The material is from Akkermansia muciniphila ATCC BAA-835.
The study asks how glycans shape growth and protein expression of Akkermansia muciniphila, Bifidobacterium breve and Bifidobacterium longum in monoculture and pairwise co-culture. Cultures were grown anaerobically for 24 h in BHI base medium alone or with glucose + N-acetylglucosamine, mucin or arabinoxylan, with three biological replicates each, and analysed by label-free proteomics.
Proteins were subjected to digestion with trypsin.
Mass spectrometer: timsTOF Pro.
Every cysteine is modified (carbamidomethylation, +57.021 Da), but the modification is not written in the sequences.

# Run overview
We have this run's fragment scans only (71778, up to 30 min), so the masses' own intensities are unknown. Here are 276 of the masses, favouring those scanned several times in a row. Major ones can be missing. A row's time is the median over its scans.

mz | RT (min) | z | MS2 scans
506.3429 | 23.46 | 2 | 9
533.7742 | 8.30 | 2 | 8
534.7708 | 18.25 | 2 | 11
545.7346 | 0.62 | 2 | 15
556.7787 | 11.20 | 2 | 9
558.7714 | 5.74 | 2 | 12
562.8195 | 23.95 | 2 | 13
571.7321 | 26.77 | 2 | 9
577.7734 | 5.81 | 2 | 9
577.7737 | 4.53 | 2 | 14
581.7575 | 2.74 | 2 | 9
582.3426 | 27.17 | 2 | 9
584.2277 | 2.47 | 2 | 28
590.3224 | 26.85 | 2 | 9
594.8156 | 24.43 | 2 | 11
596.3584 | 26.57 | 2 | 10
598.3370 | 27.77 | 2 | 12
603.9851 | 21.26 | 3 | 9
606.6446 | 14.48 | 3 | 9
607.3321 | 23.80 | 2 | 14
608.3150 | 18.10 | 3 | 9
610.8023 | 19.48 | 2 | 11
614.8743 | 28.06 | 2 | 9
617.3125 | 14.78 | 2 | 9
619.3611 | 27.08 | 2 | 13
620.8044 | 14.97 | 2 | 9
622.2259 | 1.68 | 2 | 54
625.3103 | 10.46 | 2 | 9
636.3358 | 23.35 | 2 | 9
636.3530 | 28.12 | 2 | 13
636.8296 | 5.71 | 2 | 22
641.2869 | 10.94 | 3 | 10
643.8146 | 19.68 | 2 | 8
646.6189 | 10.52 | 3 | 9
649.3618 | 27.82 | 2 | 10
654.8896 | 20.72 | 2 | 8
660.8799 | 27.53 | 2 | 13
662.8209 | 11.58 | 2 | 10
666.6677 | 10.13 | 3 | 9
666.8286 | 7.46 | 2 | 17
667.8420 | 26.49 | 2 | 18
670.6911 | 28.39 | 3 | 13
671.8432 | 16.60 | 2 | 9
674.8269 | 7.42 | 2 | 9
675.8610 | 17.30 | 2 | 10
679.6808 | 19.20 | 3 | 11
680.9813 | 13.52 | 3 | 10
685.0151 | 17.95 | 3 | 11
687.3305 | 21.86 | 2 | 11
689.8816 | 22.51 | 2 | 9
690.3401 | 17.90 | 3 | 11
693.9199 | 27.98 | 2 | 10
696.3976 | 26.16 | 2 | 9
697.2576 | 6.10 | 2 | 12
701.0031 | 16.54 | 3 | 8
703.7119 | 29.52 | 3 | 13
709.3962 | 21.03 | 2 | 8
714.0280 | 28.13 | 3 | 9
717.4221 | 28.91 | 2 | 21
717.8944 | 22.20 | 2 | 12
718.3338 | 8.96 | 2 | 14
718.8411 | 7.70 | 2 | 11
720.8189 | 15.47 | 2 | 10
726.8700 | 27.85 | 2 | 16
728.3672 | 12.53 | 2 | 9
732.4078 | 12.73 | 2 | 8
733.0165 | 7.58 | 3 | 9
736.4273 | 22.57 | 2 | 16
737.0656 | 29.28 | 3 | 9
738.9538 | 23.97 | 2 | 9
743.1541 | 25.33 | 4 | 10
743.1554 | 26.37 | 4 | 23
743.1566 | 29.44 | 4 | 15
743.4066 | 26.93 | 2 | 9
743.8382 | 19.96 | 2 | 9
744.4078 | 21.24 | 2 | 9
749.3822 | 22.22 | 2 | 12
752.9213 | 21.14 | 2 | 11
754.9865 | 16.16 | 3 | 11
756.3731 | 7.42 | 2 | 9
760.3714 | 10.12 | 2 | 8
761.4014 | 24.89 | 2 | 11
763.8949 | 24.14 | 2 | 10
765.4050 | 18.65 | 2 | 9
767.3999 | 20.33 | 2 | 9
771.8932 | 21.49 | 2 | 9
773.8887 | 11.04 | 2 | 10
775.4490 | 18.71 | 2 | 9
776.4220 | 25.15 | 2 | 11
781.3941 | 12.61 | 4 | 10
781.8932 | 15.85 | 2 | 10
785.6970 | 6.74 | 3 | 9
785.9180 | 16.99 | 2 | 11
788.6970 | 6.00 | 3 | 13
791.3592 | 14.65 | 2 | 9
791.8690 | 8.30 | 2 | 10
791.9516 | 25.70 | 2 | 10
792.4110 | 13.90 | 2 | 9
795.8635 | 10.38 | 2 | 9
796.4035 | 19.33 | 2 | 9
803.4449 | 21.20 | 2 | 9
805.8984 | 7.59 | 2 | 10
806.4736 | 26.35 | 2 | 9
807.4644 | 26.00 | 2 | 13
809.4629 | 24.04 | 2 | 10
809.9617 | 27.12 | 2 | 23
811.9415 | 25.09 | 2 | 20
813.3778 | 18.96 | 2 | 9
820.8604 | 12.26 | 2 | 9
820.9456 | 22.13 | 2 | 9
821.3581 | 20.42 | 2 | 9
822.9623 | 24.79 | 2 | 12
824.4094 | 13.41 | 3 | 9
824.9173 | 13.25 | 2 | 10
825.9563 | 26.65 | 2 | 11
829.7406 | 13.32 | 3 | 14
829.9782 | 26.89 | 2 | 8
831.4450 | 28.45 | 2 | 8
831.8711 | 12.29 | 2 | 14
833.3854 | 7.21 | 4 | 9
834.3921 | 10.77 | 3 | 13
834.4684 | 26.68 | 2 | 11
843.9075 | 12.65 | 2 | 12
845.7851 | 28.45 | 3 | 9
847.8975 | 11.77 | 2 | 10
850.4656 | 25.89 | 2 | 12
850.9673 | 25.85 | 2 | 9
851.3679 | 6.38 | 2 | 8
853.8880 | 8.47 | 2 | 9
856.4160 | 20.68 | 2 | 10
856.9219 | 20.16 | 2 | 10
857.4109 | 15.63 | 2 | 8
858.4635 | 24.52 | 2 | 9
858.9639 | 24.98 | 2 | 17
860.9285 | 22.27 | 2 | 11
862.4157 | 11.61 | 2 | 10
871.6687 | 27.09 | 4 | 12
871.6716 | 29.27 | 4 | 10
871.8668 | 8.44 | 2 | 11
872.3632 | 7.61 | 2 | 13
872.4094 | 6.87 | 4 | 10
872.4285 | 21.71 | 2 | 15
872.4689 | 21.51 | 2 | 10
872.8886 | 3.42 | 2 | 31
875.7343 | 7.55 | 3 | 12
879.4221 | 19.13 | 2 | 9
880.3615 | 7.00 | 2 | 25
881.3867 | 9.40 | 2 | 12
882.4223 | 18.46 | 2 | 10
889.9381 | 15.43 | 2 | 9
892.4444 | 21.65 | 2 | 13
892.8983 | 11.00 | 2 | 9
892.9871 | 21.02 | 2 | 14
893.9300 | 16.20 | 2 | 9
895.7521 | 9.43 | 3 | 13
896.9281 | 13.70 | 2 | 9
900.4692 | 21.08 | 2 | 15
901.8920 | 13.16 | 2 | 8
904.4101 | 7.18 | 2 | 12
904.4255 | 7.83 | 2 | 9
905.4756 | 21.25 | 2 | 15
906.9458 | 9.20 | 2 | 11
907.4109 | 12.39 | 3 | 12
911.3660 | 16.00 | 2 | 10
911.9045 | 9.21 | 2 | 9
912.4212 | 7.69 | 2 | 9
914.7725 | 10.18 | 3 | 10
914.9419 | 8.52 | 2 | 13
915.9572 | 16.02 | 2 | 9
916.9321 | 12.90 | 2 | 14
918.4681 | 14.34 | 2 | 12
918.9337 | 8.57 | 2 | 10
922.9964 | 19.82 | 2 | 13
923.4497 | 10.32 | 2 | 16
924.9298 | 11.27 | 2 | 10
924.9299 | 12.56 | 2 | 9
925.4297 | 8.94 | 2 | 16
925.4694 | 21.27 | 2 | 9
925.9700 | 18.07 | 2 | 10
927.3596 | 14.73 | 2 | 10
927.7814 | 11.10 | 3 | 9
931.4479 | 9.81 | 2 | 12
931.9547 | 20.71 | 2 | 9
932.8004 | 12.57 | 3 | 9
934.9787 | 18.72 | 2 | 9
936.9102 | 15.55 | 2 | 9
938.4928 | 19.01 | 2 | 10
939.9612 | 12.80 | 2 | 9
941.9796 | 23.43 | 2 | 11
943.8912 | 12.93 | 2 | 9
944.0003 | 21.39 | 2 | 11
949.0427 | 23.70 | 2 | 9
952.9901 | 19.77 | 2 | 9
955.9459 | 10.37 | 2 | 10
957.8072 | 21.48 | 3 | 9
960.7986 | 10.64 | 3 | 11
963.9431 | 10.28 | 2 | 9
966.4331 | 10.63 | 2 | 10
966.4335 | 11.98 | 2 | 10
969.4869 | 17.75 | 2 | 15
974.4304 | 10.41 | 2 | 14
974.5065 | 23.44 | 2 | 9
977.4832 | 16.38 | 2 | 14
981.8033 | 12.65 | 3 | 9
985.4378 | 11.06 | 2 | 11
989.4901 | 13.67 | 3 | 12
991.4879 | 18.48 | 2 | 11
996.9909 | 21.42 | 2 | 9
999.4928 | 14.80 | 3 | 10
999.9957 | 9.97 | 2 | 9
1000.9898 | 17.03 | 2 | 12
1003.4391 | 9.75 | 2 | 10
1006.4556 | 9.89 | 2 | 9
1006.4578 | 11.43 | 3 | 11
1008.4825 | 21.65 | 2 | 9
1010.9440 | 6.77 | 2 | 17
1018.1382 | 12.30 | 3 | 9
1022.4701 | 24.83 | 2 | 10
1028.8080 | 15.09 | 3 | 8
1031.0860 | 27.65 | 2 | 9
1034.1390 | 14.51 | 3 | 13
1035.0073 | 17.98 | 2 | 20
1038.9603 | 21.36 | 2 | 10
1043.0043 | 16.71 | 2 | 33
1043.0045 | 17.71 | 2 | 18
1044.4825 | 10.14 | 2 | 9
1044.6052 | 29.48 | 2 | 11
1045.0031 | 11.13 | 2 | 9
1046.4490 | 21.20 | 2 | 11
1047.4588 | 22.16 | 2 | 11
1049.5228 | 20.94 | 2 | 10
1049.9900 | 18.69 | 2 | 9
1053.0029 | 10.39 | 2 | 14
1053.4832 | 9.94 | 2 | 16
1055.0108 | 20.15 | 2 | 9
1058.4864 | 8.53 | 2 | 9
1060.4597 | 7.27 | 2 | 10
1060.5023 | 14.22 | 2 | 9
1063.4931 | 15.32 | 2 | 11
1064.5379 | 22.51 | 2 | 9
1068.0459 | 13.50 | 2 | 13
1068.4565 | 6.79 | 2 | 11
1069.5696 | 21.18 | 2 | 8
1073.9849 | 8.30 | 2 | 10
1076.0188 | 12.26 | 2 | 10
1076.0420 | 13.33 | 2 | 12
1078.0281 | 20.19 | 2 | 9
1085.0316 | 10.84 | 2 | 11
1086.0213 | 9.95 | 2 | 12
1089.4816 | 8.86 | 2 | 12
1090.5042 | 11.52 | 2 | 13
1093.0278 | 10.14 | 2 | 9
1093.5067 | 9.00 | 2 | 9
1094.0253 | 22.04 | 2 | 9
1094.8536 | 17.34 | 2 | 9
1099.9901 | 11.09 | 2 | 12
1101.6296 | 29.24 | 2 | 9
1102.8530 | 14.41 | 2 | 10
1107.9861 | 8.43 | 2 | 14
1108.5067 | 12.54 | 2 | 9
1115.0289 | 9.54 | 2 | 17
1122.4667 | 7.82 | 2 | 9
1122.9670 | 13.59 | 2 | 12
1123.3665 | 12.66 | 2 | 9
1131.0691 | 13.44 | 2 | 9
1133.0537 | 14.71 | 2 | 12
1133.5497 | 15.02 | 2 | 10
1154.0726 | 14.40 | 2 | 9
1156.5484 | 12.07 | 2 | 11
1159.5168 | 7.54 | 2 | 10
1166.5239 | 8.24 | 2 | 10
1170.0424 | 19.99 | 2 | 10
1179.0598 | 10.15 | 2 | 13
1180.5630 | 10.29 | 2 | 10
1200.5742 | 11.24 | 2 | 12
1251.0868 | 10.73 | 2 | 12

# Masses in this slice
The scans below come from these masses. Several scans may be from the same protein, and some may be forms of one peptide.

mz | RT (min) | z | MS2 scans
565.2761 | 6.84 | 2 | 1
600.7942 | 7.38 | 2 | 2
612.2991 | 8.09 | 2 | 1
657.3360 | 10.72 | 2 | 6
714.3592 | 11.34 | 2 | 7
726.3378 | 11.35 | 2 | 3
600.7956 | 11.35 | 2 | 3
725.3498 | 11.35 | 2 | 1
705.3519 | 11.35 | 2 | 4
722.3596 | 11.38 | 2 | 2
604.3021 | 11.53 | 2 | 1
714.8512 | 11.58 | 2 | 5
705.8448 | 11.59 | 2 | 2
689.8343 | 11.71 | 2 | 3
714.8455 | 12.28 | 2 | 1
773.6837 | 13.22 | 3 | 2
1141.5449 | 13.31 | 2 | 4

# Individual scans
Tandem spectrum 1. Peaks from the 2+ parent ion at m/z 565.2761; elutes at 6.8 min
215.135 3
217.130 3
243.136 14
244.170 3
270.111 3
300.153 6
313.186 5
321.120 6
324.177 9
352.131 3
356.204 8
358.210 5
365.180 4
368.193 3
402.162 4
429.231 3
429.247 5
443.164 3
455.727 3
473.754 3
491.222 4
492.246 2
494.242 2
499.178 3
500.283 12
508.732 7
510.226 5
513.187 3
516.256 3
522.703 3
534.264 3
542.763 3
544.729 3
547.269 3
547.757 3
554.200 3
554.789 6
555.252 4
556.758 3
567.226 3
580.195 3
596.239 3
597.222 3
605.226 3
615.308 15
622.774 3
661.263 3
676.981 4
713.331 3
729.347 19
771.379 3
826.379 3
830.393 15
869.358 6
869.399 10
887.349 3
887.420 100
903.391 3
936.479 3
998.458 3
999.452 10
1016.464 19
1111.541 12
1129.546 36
Labelled peaks:
- 244.170: y2+
- 358.210: y3+
- 429.247: y4+
- 500.283: y5+
- 615.308: y6+
- 729.347: y7+
- 365.180: y7++
- 830.393: y8+
- 887.420: y9+
- 1016.464: y10+
- 508.732: y10++
- 243.136: b2+
- 300.153: b3+
- 869.399: y9-H2O+
- 998.458: y10-H2O+
- 999.452: y10-NH3+
- 869.358: b9-NH3+
- 556.758: precursor-NH3++
- 1129.546: precursor+
- 402.162: EGTN internal
Best candidate: IEGTNDAANPK 0.99
From: Outer membrane autotransporter barrel domain protein (Amuc_0687, B2UPY9)

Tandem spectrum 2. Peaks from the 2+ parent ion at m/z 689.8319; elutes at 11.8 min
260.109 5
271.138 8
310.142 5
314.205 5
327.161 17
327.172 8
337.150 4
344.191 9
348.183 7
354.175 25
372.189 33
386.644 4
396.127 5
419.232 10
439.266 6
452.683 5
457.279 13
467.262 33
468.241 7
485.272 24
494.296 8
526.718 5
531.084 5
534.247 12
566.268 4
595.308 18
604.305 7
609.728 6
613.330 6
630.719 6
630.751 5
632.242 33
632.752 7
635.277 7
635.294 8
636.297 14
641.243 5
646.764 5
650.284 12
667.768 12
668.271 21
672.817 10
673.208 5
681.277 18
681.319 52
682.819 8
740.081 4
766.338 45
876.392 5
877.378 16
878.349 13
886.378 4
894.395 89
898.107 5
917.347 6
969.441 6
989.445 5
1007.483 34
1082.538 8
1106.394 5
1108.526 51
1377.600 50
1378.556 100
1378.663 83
Labelled peaks:
- 348.183: y3+
- 419.232: y4+
- 534.247: y5+
- 635.294: y6+
- 766.338: y7+
- 894.395: y8+
- 1007.483: y9+
- 1108.526: y10+
- 604.305: y11++
- 271.138: b3+
- 372.189: b4+
- 485.272: b5+
- 613.330: b6+
- 876.392: y8-H2O+
- 877.378: y8-NH3+
- 354.175: b4-H2O+
- 467.262: b5-H2O+
- 468.241: b5-NH3+
- 595.308: b6-H2O+
- 344.191: a4+
- 457.279: a5+
- 681.319: precursor-NH3++
- 1378.663: precursor+
- 314.205: VTI internal
Best candidate: GNVTIQMTDASNK 0.99
From: Outer membrane autotransporter barrel domain protein (Amuc_0687, B2UPY9)

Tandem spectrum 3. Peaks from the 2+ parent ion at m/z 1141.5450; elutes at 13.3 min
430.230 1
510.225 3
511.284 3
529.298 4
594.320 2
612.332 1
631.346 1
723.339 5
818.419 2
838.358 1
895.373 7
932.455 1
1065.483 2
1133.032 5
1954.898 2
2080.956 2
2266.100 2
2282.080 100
Labelled peaks:
- 510.225: y4+
- 723.339: y6+
- 838.358: y7+
- 895.373: y8+
- 1065.483: y10+
- 2080.956: y21+
- 430.230: b5+
- 529.298: b6+
- 818.419: b9+
- 932.455: b10+
- 511.284: b6-H2O+
- 612.332: b7-H2O+
Best candidate: TVGATVTSTNGQVGIGDNVSM[+15.9949]EK selected as M+1 0.45 / TVGATVTSTN[+0.9840]GQVGIGDNVSM[+15.9949]EK 0.35
A deamidated peptide is hard to tell from a heavier isotope of the unmodified one.
From: Outer membrane autotransporter barrel domain protein (Amuc_0687, B2UPY9), if the peptide is right

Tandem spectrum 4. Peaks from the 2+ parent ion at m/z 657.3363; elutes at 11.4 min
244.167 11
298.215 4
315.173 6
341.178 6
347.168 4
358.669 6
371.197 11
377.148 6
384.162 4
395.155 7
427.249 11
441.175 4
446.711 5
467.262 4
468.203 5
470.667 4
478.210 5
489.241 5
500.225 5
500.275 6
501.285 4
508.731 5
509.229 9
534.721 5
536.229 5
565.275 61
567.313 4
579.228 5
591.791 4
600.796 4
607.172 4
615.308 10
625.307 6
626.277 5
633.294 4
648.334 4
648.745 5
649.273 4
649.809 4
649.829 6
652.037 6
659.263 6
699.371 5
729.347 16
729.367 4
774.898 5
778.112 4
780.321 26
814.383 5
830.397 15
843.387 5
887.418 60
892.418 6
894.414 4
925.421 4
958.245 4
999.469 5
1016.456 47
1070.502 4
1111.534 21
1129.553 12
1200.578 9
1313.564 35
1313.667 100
Compared with scan 1, this peptide measures about 184.12 Da heavier. Shared peaks include scan 1's y2+, y5+, y6+, y7+, y8+, y9+, y10+ and y10++. Moved by the same mass: scan 1's b2+ to 427.249 (b4+ here).
Labelled peaks:
- 244.167: y2+
- 500.275: y5+
- 615.308: y6+
- 729.347: y7+
- 830.397: y8+
- 887.418: y9+
- 1016.456: y10+
- 508.731: y10++
- 1129.553: y11+
- 565.275: y11++
- 1200.578: y12+
- 600.796: y12++
- 298.215: b3+
- 427.249: b4+
- 699.371: b7+
- 814.383: b8+
- 1070.502: b11+
- 341.178: y3-NH3+
- 500.225: y10-NH3++
- 1111.534: y11-H2O+
- 591.791: y12-H2O++
- 567.313: b6-H2O+
- 648.334: precursor-H2O++
- 1313.667: precursor+
Best candidate: IAIEGTNDAANPK 0.99
From: Outer membrane autotransporter barrel domain protein (Amuc_0687, B2UPY9)

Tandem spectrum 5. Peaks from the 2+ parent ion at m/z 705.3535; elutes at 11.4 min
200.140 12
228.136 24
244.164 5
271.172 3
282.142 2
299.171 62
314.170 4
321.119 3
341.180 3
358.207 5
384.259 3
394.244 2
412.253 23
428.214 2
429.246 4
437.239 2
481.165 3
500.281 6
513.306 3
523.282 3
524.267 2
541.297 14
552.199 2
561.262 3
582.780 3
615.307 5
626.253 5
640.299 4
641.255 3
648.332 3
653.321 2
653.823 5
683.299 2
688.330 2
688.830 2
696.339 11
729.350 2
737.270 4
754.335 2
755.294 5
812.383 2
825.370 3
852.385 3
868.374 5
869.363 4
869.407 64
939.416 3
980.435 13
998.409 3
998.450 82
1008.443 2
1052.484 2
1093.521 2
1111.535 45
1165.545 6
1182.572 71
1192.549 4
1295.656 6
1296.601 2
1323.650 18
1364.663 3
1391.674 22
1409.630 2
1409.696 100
Compared with scan 4, this peptide measures about 96.03 Da heavier. Recurring here: that scan's y2+, y5+, y6+ and y7+.
Labelled peaks:
- 244.164: y2+
- 358.207: y3+
- 429.246: y4+
- 500.281: y5+
- 615.307: y6+
- 729.350: y7+
- 812.383: y8+
- 869.407: y9+
- 998.450: y10+
- 1111.535: y11+
- 1182.572: y12+
- 1295.656: y13+
- 648.332: y13++
- 228.136: b2+
- 299.171: b3+
- 412.253: b4+
- 541.297: b5+
- 341.180: y3-NH3+
- 852.385: y9-NH3+
- 980.435: y10-H2O+
- 1093.521: y11-H2O+
- 1165.545: y12-NH3+
- 582.780: y12-H2O++
- 282.142: b3-NH3+
- 394.244: b4-H2O+
- 523.282: b5-H2O+
- 524.267: b5-NH3+
- 200.140: a2+
- 384.259: a4+
- 1409.696: precursor+
- 314.170: AIE internal
Best candidate: NIAIEGT[-18.0106]NDAANPK 0.90
From: Outer membrane autotransporter barrel domain protein (Amuc_0687, B2UPY9)

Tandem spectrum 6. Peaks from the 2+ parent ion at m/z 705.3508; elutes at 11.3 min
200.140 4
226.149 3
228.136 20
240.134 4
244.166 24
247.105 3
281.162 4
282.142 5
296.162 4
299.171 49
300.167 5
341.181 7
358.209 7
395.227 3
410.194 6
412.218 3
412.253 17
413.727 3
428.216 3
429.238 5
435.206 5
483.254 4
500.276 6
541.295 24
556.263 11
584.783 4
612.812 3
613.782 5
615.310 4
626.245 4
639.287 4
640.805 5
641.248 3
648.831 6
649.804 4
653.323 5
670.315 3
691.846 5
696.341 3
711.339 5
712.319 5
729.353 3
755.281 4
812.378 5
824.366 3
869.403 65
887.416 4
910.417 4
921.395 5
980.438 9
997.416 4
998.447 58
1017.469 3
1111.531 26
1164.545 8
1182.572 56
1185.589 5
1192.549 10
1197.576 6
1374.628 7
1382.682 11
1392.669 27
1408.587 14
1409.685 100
Same precursor as scan 5 and at about the same time. Shared peaks include that scan's y5+, y6+, y7+, y8+, y9+, y10+, y11+ and y12+.
Labelled peaks:
- 244.166: y2+
- 358.209: y3+
- 429.238: y4+
- 500.276: y5+
- 615.310: y6+
- 729.353: y7+
- 812.378: y8+
- 869.403: y9+
- 435.206: y9++
- 998.447: y10+
- 1111.531: y11+
- 556.263: y11++
- 1182.572: y12+
- 228.136: b2+
- 299.171: b3+
- 412.253: b4+
- 541.295: b5+
- 910.417: b9+
- 341.181: y3-NH3+
- 412.218: y4-NH3+
- 483.254: y5-NH3+
- 711.339: y7-H2O+
- 712.319: y7-NH3+
- 980.438: y10-H2O+
- 1164.545: y12-H2O+
- 281.162: b3-H2O+
- 282.142: b3-NH3+
- 395.227: b4-NH3+
- 200.140: a2+
- 696.341: precursor-H2O++
- 1409.685: precursor+
Best candidate: NIAIEGT[-18.0106]NDAANPK 0.75 / NIAIEGTND[-18.0106]AANPK 0.10
The doubt is over which residue is modified.
From: Outer membrane autotransporter barrel domain protein (Amuc_0687, B2UPY9)

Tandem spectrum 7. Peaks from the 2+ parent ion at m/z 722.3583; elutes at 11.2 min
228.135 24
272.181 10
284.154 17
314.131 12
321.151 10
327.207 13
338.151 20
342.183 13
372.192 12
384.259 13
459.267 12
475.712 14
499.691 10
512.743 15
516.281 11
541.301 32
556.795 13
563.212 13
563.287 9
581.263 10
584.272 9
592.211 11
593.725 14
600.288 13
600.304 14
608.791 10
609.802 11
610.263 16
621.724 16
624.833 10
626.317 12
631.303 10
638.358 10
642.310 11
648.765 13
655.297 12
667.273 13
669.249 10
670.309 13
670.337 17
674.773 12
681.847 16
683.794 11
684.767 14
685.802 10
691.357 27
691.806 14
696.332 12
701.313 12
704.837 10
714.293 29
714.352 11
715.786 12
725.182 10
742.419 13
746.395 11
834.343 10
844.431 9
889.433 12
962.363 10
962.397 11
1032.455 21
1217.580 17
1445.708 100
Labelled peaks:
- 516.281: y5+
- 631.303: y6+
- 1032.455: y10+
- 608.791: y12++
- 228.135: b2+
- 541.301: b5+
- 600.288: y12-NH3++
Best candidate: NIAIEGTNDAANP[+15.9949]K 0.35
From: Outer membrane autotransporter barrel domain protein (Amuc_0687, B2UPY9), if the peptide is right

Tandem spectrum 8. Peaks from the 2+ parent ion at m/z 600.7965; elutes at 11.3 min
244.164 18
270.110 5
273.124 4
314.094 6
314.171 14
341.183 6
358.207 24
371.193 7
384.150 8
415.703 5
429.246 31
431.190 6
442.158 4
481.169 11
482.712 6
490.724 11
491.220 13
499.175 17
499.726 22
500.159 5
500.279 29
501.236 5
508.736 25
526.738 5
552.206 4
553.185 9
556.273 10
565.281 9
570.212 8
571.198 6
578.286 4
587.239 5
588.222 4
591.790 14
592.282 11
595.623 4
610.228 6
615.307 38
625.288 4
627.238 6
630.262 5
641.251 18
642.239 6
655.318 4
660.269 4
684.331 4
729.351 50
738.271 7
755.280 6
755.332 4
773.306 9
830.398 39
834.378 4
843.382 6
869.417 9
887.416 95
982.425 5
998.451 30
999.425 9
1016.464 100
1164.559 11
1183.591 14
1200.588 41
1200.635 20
Against scan 1, the neutral mass is about 71.04 Da heavier. Shared peaks include scan 1's y4+, y5+, y6+, y7+, y8+, y9+, y10+ and y10++. Shifted by that mass: scan 1's b2+ to 314.171 (b3+ here), b3+ to 371.193 (b4+ here).
Labelled peaks:
- 244.164: y2+
- 358.207: y3+
- 429.246: y4+
- 500.279: y5+
- 615.307: y6+
- 729.351: y7+
- 830.398: y8+
- 415.703: y8++
- 887.416: y9+
- 1016.464: y10+
- 508.736: y10++
- 565.281: y11++
- 314.171: b3+
- 371.193: b4+
- 843.382: b9+
- 341.183: y3-NH3+
- 869.417: y9-H2O+
- 998.451: y10-H2O+
- 999.425: y10-NH3+
- 499.726: y10-H2O++
- 556.273: y11-H2O++
- 755.332: b8-NH3+
- 591.790: precursor-H2O++
- 592.282: precursor-NH3++
- 1200.588: precursor+
Best candidate: AIEGTNDAANPK 0.99
From: Outer membrane autotransporter barrel domain protein (Amuc_0687, B2UPY9)

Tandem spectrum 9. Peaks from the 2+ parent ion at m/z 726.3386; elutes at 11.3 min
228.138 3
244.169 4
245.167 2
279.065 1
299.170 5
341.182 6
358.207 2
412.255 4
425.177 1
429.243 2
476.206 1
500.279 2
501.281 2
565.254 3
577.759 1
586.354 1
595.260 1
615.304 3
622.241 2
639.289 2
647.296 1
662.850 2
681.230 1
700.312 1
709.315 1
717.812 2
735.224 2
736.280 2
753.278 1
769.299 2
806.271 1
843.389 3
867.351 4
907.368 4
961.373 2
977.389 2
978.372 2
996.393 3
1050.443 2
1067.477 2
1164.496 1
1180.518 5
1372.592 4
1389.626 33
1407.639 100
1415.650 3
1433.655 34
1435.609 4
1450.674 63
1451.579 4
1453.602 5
Labelled peaks:
- 244.169: y2+
- 358.207: y3+
- 429.243: y4+
- 500.279: y5+
- 615.304: y6+
- 228.138: b2+
- 299.170: b3+
- 412.255: b4+
- 565.254: b5+
- 341.182: y3-NH3+
- 717.812: precursor-NH3++
Best candidate: NIAIEGTNDAANPK with an aluminium ion in place of three protons (+23.958 Da) (unlocalised) 0.40
From: Outer membrane autotransporter barrel domain protein (Amuc_0687, B2UPY9), if the peptide is right

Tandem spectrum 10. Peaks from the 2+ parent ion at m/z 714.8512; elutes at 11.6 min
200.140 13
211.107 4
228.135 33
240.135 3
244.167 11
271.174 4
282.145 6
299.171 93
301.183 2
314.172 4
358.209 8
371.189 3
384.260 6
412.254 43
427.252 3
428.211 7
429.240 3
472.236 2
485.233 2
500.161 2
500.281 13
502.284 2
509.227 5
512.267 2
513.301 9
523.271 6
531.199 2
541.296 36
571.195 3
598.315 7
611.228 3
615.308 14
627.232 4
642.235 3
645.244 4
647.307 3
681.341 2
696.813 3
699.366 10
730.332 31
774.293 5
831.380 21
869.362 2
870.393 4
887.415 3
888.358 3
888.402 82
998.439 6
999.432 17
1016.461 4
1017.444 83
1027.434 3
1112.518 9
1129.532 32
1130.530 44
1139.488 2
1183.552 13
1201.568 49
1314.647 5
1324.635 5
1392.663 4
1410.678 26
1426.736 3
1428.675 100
Compared with scan 5, the neutral mass is about 19.00 Da heavier. The peaks in common include scan 5's b3+, b4+, b5+, y2+, y3+, y4+, y5+ and y6+. Moved by the same mass: scan 5's y8+ to 831.380, y9+ to 888.402, y10+ to 1017.444, y11+ to 1130.530, y12+ to 1201.568.
Labelled peaks:
- 244.167: y2+
- 358.209: y3+
- 429.240: y4+
- 500.281: y5+
- 615.308: y6+
- 730.332: y7+
- 831.380: y8+
- 888.402: y9+
- 1017.444: y10+
- 509.227: y10++
- 1130.530: y11+
- 1201.568: y12+
- 1314.647: y13+
- 228.135: b2+
- 299.171: b3+
- 412.254: b4+
- 541.296: b5+
- 598.315: b6+
- 699.366: b7+
- 870.393: y9-H2O+
- 999.432: y10-H2O+
- 1112.518: y11-H2O+
- 1183.552: y12-H2O+
- 211.107: b2-NH3+
- 282.145: b3-NH3+
- 200.140: a2+
- 271.174: a3+
- 384.260: a4+
- 513.301: a5+
- 314.172: AIE internal
- 371.189: AIEG internal
- 427.252: IAIE internal
Best candidate: NIAIEGTN[+0.9840]DAANPK 0.99
From: Outer membrane autotransporter barrel domain protein (Amuc_0687, B2UPY9)

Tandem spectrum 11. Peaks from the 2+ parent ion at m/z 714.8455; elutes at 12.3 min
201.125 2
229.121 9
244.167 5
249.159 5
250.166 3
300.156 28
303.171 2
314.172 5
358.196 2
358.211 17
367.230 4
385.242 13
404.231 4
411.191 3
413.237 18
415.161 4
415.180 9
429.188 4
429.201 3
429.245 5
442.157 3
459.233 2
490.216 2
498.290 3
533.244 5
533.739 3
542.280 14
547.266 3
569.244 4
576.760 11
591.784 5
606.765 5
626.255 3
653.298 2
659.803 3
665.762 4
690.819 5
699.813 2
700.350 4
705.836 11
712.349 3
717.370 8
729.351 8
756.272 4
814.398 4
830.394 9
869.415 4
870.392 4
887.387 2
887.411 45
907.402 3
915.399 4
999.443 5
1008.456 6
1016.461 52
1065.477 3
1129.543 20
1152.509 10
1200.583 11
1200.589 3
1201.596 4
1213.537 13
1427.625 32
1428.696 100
Same precursor as scan 10. A modification may sit on another residue here, which would move the fragments between the two sites. Shared peaks include scan 10's y2+, y3+ and y4+.
Labelled peaks:
- 244.167: y2+
- 358.211: y3+
- 429.245: y4+
- 729.351: y7+
- 830.394: y8+
- 887.411: y9+
- 1016.461: y10+
- 1129.543: y11+
- 1200.583: y12+
- 229.121: b2+
- 300.156: b3+
- 413.237: b4+
- 542.280: b5+
- 700.350: b7+
- 814.398: b8+
- 869.415: y9-H2O+
- 870.392: y9-NH3+
- 999.443: y10-NH3+
- 591.784: y12-H2O++
- 201.125: a2+
- 385.242: a4+
- 705.836: precursor-H2O++
- 1428.696: precursor+
- 314.172: AIE internal
- 1201.596: y12+ 13C
Best candidate: N[+0.9840]IAIEGTNDAANPK 0.90
From: Outer membrane autotransporter barrel domain protein (Amuc_0687, B2UPY9)

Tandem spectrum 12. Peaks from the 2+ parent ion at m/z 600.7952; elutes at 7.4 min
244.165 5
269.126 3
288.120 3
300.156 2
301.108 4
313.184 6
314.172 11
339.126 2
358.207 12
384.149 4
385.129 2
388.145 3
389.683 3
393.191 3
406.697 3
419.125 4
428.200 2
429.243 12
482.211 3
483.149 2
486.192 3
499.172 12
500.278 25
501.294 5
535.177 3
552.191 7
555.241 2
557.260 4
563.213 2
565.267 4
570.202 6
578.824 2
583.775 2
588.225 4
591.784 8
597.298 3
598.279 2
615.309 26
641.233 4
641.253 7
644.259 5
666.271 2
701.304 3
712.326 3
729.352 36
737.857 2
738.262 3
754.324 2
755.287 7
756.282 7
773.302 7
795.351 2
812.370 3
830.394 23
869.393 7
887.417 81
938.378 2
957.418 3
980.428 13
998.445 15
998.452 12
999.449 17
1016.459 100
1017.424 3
The same precursor as scan 8, but 4 min earlier. The peaks in common include scan 8's y4+, y5+, y6+, y7+, y8+, y9+, y10+ and y11++.
Labelled peaks:
- 244.165: y2+
- 358.207: y3+
- 429.243: y4+
- 500.278: y5+
- 615.309: y6+
- 729.352: y7+
- 830.394: y8+
- 887.417: y9+
- 1016.459: y10+
- 565.267: y11++
- 314.172: b3+
- 701.304: b7+
- 957.418: b10+
- 597.298: y6-H2O+
- 598.279: y6-NH3+
- 712.326: y7-NH3+
- 812.370: y8-H2O+
- 406.697: y8-H2O++
- 869.393: y9-H2O+
- 998.452: y10-H2O+
- 999.449: y10-NH3+
- 754.324: b8-H2O+
- 591.784: precursor-H2O++
- 288.120: EGT internal
- 300.156: IEG internal
- 388.145: GTND internal
Best candidate: AIEGTNDAANPK 0.99
From: Outer membrane autotransporter barrel domain protein (Amuc_0687, B2UPY9)

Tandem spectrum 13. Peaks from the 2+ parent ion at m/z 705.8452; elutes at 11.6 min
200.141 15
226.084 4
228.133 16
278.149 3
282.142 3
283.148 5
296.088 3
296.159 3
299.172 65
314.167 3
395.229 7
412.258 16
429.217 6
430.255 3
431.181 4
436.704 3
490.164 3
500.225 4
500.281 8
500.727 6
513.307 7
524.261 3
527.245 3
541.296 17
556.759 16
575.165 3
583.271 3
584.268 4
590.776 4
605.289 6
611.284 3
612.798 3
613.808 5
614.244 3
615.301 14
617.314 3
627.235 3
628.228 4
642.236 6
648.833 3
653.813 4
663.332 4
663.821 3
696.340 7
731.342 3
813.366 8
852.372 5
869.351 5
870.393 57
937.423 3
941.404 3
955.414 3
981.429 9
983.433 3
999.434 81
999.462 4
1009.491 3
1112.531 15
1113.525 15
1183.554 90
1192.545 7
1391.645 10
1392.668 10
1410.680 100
Against scan 5, the neutral mass is about 0.98 Da heavier. The peaks in common include scan 5's b2+, b3+, b4+, b5+, y5+ and y6+. Shifted by that mass: that scan's y8+ to 813.366, y9+ to 870.393, y10+ to 999.434, y11+ to 1112.531, y12+ to 1183.554.
Labelled peaks:
- 500.281: y5+
- 615.301: y6+
- 813.366: y8+
- 870.393: y9+
- 999.434: y10+
- 500.225: y10++
- 1112.531: y11+
- 556.759: y11++
- 1183.554: y12+
- 648.833: y13++
- 228.133: b2+
- 299.172: b3+
- 412.258: b4+
- 541.296: b5+
- 852.372: y9-H2O+
- 981.429: y10-H2O+
- 583.271: y12-H2O++
- 282.142: b3-NH3+
- 395.229: b4-NH3+
- 200.141: a2+
- 1410.680: precursor+
- 1113.525: y11+ 13C
Best candidate: NIAIEGTN[-17.0265]DAANPK 0.75
From: Outer membrane autotransporter barrel domain protein (Amuc_0687, B2UPY9), if the peptide is right

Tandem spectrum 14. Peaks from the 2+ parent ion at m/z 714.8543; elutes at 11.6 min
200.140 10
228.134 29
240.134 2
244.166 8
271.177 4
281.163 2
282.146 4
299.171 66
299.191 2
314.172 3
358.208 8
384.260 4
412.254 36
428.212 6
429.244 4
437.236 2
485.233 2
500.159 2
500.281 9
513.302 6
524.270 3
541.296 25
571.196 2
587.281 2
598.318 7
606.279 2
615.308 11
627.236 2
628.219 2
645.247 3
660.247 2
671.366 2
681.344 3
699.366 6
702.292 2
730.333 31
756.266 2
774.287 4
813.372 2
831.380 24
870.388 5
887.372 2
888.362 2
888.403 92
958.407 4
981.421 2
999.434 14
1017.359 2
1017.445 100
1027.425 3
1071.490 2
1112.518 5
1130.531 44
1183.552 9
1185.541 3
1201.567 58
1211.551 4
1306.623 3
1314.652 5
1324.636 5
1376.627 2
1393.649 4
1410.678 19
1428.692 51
The same precursor as scan 10 and at about the same time. Recurring here: that scan's y6+, y7+, y8+, y9+, y10+, y11+, y12+ and y13+.
Labelled peaks:
- 244.166: y2+
- 358.208: y3+
- 429.244: y4+
- 500.281: y5+
- 615.308: y6+
- 730.333: y7+
- 831.380: y8+
- 888.403: y9+
- 1017.445: y10+
- 1130.531: y11+
- 1201.567: y12+
- 1314.652: y13+
- 228.134: b2+
- 299.171: b3+
- 412.254: b4+
- 541.296: b5+
- 598.318: b6+
- 699.366: b7+
- 1071.490: b11+
- 1185.541: b12+
- 813.372: y8-H2O+
- 870.388: y9-H2O+
- 999.434: y10-H2O+
- 1112.518: y11-H2O+
- 1183.552: y12-H2O+
- 281.163: b3-H2O+
- 282.146: b3-NH3+
- 524.270: b5-NH3+
- 200.140: a2+
- 271.177: a3+
- 384.260: a4+
- 513.302: a5+
- 671.366: a7+
- 1428.692: precursor+
- 314.172: AIE internal
Best candidate: NIAIEGTN[+0.9840]DAANPK 0.90
From: Outer membrane autotransporter barrel domain protein (Amuc_0687, B2UPY9)

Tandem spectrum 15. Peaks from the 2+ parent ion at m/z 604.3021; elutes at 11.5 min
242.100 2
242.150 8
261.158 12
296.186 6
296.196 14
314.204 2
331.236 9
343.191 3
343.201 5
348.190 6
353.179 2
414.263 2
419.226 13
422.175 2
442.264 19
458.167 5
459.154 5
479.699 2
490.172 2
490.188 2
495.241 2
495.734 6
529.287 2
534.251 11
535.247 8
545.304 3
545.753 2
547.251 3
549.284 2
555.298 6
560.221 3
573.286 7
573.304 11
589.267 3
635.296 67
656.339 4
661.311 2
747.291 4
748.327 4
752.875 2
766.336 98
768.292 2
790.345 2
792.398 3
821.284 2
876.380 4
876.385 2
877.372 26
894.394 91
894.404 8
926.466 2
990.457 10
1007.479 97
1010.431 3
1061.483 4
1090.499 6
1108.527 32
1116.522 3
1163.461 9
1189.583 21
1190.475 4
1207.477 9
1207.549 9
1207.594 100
Compared with scan 2, this peptide measures about 171.06 Da lighter. The peaks in common include scan 2's y3+, y4+, y5+, y6+, y7+, y8+, y9+ and y10+. Moved by the same mass: scan 2's b5+ to 314.204 (b3+ here), b6+ to 442.264 (b4+ here).
Labelled peaks:
- 261.158: y2+
- 348.190: y3+
- 419.226: y4+
- 534.251: y5+
- 635.296: y6+
- 766.336: y7+
- 894.394: y8+
- 1007.479: y9+
- 1108.527: y10+
- 314.204: b3+
- 442.264: b4+
- 573.304: b5+
- 1061.483: b10+
- 748.327: y7-H2O+
- 876.385: y8-H2O+
- 877.372: y8-NH3+
- 990.457: y9-NH3+
- 495.241: y9-H2O++
- 495.734: y9-NH3++
- 296.196: b3-H2O+
- 555.298: b5-H2O+
- 656.339: b6-H2O+
- 1207.594: precursor+
- 242.150: IQ internal
Best candidate: VTIQMTDASNK 0.99
From: Outer membrane autotransporter barrel domain protein (Amuc_0687, B2UPY9)

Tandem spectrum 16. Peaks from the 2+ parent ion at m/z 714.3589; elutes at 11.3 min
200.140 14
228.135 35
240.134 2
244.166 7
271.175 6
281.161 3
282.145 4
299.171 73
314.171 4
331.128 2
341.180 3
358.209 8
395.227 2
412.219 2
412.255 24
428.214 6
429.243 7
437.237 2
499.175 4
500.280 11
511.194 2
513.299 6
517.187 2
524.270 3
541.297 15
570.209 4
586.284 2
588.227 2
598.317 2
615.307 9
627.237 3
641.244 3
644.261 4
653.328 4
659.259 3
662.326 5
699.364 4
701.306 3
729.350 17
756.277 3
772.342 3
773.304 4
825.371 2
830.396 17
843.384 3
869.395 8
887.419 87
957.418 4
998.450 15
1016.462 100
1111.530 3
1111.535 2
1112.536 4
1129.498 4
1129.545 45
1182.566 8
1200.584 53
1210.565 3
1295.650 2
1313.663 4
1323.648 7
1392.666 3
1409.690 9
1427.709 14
Relative to scan 11, the neutral mass is about 0.97 Da lighter. The peaks in common include scan 11's y3+, y4+, y7+, y8+, y9+, y10+, y11+ and y12+. Moved by the same mass: that scan's b4+ to 412.255, b5+ to 541.297, b7+ to 699.364.
Labelled peaks:
- 244.166: y2+
- 358.209: y3+
- 429.243: y4+
- 500.280: y5+
- 615.307: y6+
- 729.350: y7+
- 830.396: y8+
- 887.419: y9+
- 1016.462: y10+
- 1129.545: y11+
- 1200.584: y12+
- 1313.663: y13+
- 228.135: b2+
- 299.171: b3+
- 412.255: b4+
- 541.297: b5+
- 598.317: b6+
- 699.364: b7+
- 341.180: y3-NH3+
- 412.219: y4-NH3+
- 998.450: y10-H2O+
- 1111.535: y11-H2O+
- 1182.566: y12-H2O+
- 1295.650: y13-H2O+
- 281.161: b3-H2O+
- 282.145: b3-NH3+
- 395.227: b4-NH3+
- 524.270: b5-NH3+
- 200.140: a2+
- 271.175: a3+
- 513.299: a5+
- 1427.709: precursor+
- 314.171: AIE internal
Best candidate: NIAIEGTNDAANPK 0.99
From: Outer membrane autotransporter barrel domain protein (Amuc_0687, B2UPY9)

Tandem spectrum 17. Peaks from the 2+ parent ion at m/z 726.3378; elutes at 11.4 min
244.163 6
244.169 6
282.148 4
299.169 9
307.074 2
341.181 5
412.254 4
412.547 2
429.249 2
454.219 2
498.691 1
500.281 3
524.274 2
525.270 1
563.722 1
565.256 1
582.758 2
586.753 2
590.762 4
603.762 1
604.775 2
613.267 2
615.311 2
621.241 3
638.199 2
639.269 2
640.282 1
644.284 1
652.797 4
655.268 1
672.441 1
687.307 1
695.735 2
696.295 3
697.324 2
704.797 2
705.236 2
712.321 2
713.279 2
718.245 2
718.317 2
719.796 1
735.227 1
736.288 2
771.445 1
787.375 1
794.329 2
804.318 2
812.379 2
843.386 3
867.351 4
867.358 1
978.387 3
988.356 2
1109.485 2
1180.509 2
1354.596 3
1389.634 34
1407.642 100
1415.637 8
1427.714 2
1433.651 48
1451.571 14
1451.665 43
Labelled peaks:
- 244.163: y2+
- 429.249: y4+
- 500.281: y5+
- 639.269: y6+
- 299.169: b3+
- 412.254: b4+
- 341.181: y3-NH3+
- 736.288: y7-NH3+
- 603.762: y12-H2O++
- 282.148: b3-NH3+
- 524.274: b5-NH3+
- 1451.665: precursor+
Best candidate: NIAIEGTNDAANPK, carrying an aluminium ion in place of three protons (+23.958 Da) at an undetermined site 0.40
From: Outer membrane autotransporter barrel domain protein (Amuc_0687, B2UPY9), if the peptide is right

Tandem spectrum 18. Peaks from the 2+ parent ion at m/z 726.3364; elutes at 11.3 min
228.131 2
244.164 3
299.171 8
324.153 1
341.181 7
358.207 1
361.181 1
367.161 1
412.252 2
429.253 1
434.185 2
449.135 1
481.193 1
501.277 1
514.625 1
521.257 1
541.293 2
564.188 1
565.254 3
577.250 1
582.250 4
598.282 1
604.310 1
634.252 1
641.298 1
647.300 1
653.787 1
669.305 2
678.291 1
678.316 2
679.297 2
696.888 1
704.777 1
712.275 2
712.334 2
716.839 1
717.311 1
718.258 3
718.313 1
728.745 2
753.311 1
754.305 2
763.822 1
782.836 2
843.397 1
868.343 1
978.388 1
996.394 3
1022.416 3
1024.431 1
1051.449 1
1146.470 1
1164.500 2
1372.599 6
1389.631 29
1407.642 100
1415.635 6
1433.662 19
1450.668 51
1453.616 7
Labelled peaks:
- 244.164: y2+
- 358.207: y3+
- 429.253: y4+
- 753.311: y7+
- 577.250: y11++
- 669.305: y13++
- 228.131: b2+
- 299.171: b3+
- 412.252: b4+
- 541.293: b5+
- 341.181: y3-NH3+
- 1022.416: y10-H2O+
Best candidate: NIAIEGTNDAANPK with an aluminium ion in place of three protons (+23.958 Da) (unlocalised) 0.40
From: Outer membrane autotransporter barrel domain protein (Amuc_0687, B2UPY9), if the peptide is right

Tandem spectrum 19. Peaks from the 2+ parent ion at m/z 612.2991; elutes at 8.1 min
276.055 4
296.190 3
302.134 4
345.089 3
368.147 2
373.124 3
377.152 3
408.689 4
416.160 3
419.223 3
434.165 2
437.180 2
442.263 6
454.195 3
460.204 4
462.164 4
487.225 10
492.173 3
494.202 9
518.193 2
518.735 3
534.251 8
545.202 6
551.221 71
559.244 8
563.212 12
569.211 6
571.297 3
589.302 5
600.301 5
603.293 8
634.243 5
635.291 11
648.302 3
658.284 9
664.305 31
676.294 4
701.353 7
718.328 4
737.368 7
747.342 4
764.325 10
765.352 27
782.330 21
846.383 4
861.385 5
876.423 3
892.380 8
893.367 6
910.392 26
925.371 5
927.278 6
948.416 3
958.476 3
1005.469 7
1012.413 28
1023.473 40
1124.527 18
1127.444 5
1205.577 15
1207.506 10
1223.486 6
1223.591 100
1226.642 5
Relative to scan 15, this peptide measures about 15.99 Da heavier. Shared peaks include that scan's b4+, y4+, y5+ and y6+. Moved by the same mass: scan 15's b5+ to 589.302, y7+ to 782.330, y8+ to 910.392, y9+ to 1023.473, y10+ to 1124.527.
Labelled peaks:
- 419.223: y4+
- 534.251: y5+
- 635.291: y6+
- 782.330: y7+
- 910.392: y8+
- 1023.473: y9+
- 1124.527: y10+
- 442.263: b4+
- 589.302: b5+
- 876.423: b8+
- 764.325: y7-H2O+
- 892.380: y8-H2O+
- 893.367: y8-NH3+
- 1005.469: y9-H2O+
- 571.297: b5-H2O+
- 603.293: precursor-H2O++
- 1223.591: precursor+
- 492.173: QM[+15.9949]TD internal
Best candidate: VTIQM[+15.9949]TDASNK 0.99
From: Outer membrane autotransporter barrel domain protein (Amuc_0687, B2UPY9)

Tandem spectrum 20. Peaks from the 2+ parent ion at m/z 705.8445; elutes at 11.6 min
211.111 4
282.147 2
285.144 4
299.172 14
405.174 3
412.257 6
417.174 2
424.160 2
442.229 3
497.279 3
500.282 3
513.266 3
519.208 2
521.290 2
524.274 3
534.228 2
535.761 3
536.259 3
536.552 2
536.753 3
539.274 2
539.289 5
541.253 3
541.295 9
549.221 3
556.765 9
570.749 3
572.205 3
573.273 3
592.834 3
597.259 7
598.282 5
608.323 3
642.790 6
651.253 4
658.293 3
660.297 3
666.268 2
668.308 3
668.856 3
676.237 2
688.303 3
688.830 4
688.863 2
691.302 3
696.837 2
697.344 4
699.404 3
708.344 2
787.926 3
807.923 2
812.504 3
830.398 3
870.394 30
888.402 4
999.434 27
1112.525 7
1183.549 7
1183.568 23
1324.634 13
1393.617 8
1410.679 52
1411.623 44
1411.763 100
Labelled peaks:
- 598.282: y6+
- 870.394: y9+
- 999.434: y10+
- 1112.525: y11+
- 556.765: y11++
- 1183.568: y12+
- 299.172: b3+
- 412.257: b4+
- 541.295: b5+
- 211.111: b2-NH3+
- 282.147: b3-NH3+
- 524.274: b5-NH3+
- 696.837: precursor-H2O++
- 697.344: precursor-NH3++
- 1410.679: precursor+
Best candidate: NIAIEGTNDAAN[-17.0265]PK 0.20 / NIAIEGTN[-17.0265]DAANPK 0.10
The doubt is over which residue is modified.
From: Outer membrane autotransporter barrel domain protein (Amuc_0687, B2UPY9), if the peptide is right

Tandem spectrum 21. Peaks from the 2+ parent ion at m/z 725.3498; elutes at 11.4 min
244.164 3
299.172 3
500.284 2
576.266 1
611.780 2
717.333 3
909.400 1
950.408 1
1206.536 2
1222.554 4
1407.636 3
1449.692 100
Labelled peaks:
- 244.164: y2+
- 500.284: y5+
- 909.400: y9+
- 576.266: y11++
- 1222.554: y12+
- 611.780: y12++
- 299.172: b3+
- 950.408: b9+
- 1206.536: b12+
- 1449.692: precursor+
Best candidate: NIAIEGTNDAANPK, carrying a sodium ion in place of a proton (+21.982 Da) at an undetermined site 0.40
From: Outer membrane autotransporter barrel domain protein (Amuc_0687, B2UPY9), if the peptide is right

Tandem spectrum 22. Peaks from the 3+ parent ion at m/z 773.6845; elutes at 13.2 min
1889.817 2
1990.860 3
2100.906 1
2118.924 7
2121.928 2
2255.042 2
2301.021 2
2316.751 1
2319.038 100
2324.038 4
Labelled peaks:
- 1889.817: y18+
- 1990.860: y19+
- 2118.924: y21+
- 2100.906: y21-H2O+
- 2319.038: precursor+
Best candidate: TVGATVTSTNGQVGIGDNVSM[+15.9949]EK with a calcium ion in place of two protons (+37.947 Da); the site is not settled 0.40
From: Outer membrane autotransporter barrel domain protein (Amuc_0687, B2UPY9), if the peptide is right

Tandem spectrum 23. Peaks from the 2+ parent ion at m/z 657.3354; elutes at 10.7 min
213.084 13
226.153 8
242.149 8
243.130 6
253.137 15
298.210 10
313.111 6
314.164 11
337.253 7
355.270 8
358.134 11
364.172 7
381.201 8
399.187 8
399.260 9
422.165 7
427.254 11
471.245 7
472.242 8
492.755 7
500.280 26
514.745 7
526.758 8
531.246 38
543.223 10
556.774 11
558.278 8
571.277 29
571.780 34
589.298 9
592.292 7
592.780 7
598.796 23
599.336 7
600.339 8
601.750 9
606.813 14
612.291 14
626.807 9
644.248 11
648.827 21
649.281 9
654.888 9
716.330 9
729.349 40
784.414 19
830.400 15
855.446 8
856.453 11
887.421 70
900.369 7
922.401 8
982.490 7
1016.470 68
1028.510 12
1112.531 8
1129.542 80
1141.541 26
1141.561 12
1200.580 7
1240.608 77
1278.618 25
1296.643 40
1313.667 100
Same precursor as scan 4. Shared peaks include that scan's b4+, y5+, y7+, y8+, y9+, y10+, y11+ and y12+.
Labelled peaks:
- 500.280: y5+
- 729.349: y7+
- 830.400: y8+
- 887.421: y9+
- 1016.470: y10+
- 1129.542: y11+
- 1200.580: y12+
- 298.210: b3+
- 427.254: b4+
- 226.153: y2-H2O+
- 1112.531: y11-NH3+
- 399.260: a4+
- 648.827: precursor-NH3++
- 1313.667: precursor+
Best candidate: IAIEGTNDAANPK 0.99
From: Outer membrane autotransporter barrel domain protein (Amuc_0687, B2UPY9)

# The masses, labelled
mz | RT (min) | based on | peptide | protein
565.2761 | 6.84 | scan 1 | IEGTNDAANPK | Outer membrane autotransporter barrel domain protein (B2UPY9)
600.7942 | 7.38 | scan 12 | AIEGTNDAANPK | Outer membrane autotransporter barrel domain protein (B2UPY9)
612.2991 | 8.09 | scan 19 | VTIQM[+15.9949]TDASNK | Outer membrane autotransporter barrel domain protein (B2UPY9)
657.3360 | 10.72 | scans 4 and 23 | IAIEGTNDAANPK | Outer membrane autotransporter barrel domain protein (B2UPY9)
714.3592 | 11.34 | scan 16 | NIAIEGTNDAANPK | Outer membrane autotransporter barrel domain protein (B2UPY9)
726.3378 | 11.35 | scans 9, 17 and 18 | NIAIEGTNDAANPK with an aluminium ion in place of three protons (+23.958 Da) (unlocalised) (only a guess) | Outer membrane autotransporter barrel domain protein (B2UPY9), if the peptide is right
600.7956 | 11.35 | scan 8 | AIEGTNDAANPK | Outer membrane autotransporter barrel domain protein (B2UPY9)
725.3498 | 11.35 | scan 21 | NIAIEGTNDAANPK, carrying a sodium ion in place of a proton (+21.982 Da) at an undetermined site (only a guess) | Outer membrane autotransporter barrel domain protein (B2UPY9), if the peptide is right
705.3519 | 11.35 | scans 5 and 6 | NIAIEGT[-18.0106]NDAANPK | Outer membrane autotransporter barrel domain protein (B2UPY9)
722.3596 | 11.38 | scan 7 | NIAIEGTNDAANP[+15.9949]K (only a guess) | Outer membrane autotransporter barrel domain protein (B2UPY9), if the peptide is right
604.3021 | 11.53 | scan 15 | VTIQMTDASNK | Outer membrane autotransporter barrel domain protein (B2UPY9)
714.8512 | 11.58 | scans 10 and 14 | NIAIEGTN[+0.9840]DAANPK | Outer membrane autotransporter barrel domain protein (B2UPY9)
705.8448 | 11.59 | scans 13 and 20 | NIAIEGTN[-17.0265]DAANPK (uncertain) | Outer membrane autotransporter barrel domain protein (B2UPY9), if the peptide is right
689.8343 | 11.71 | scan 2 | GNVTIQMTDASNK | Outer membrane autotransporter barrel domain protein (B2UPY9)
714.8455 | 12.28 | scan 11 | N[+0.9840]IAIEGTNDAANPK | Outer membrane autotransporter barrel domain protein (B2UPY9)
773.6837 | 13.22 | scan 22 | TVGATVTSTNGQVGIGDNVSM[+15.9949]EK with a calcium ion in place of two protons (+37.947 Da); the site is not settled (only a guess) | Outer membrane autotransporter barrel domain protein (B2UPY9), if the peptide is right
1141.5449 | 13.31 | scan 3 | TVGATVTSTNGQVGIGDNVSM[+15.9949]EK selected as M+1 (only a guess) | Outer membrane autotransporter barrel domain protein (B2UPY9), if the peptide is right

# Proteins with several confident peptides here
- Scans 1, 2, 4, 5, 6, 8, 10, 11, 12, 14, 15, 16, 19 and 23: 6 peptides of Outer membrane autotransporter barrel domain protein (Amuc_0687, B2UPY9). These scans cover residues 73-85 and 130-143 of its 1044 residues. Scans 3, 7, 9, 13, 17, 18, 20, 21 and 22 may belong here too.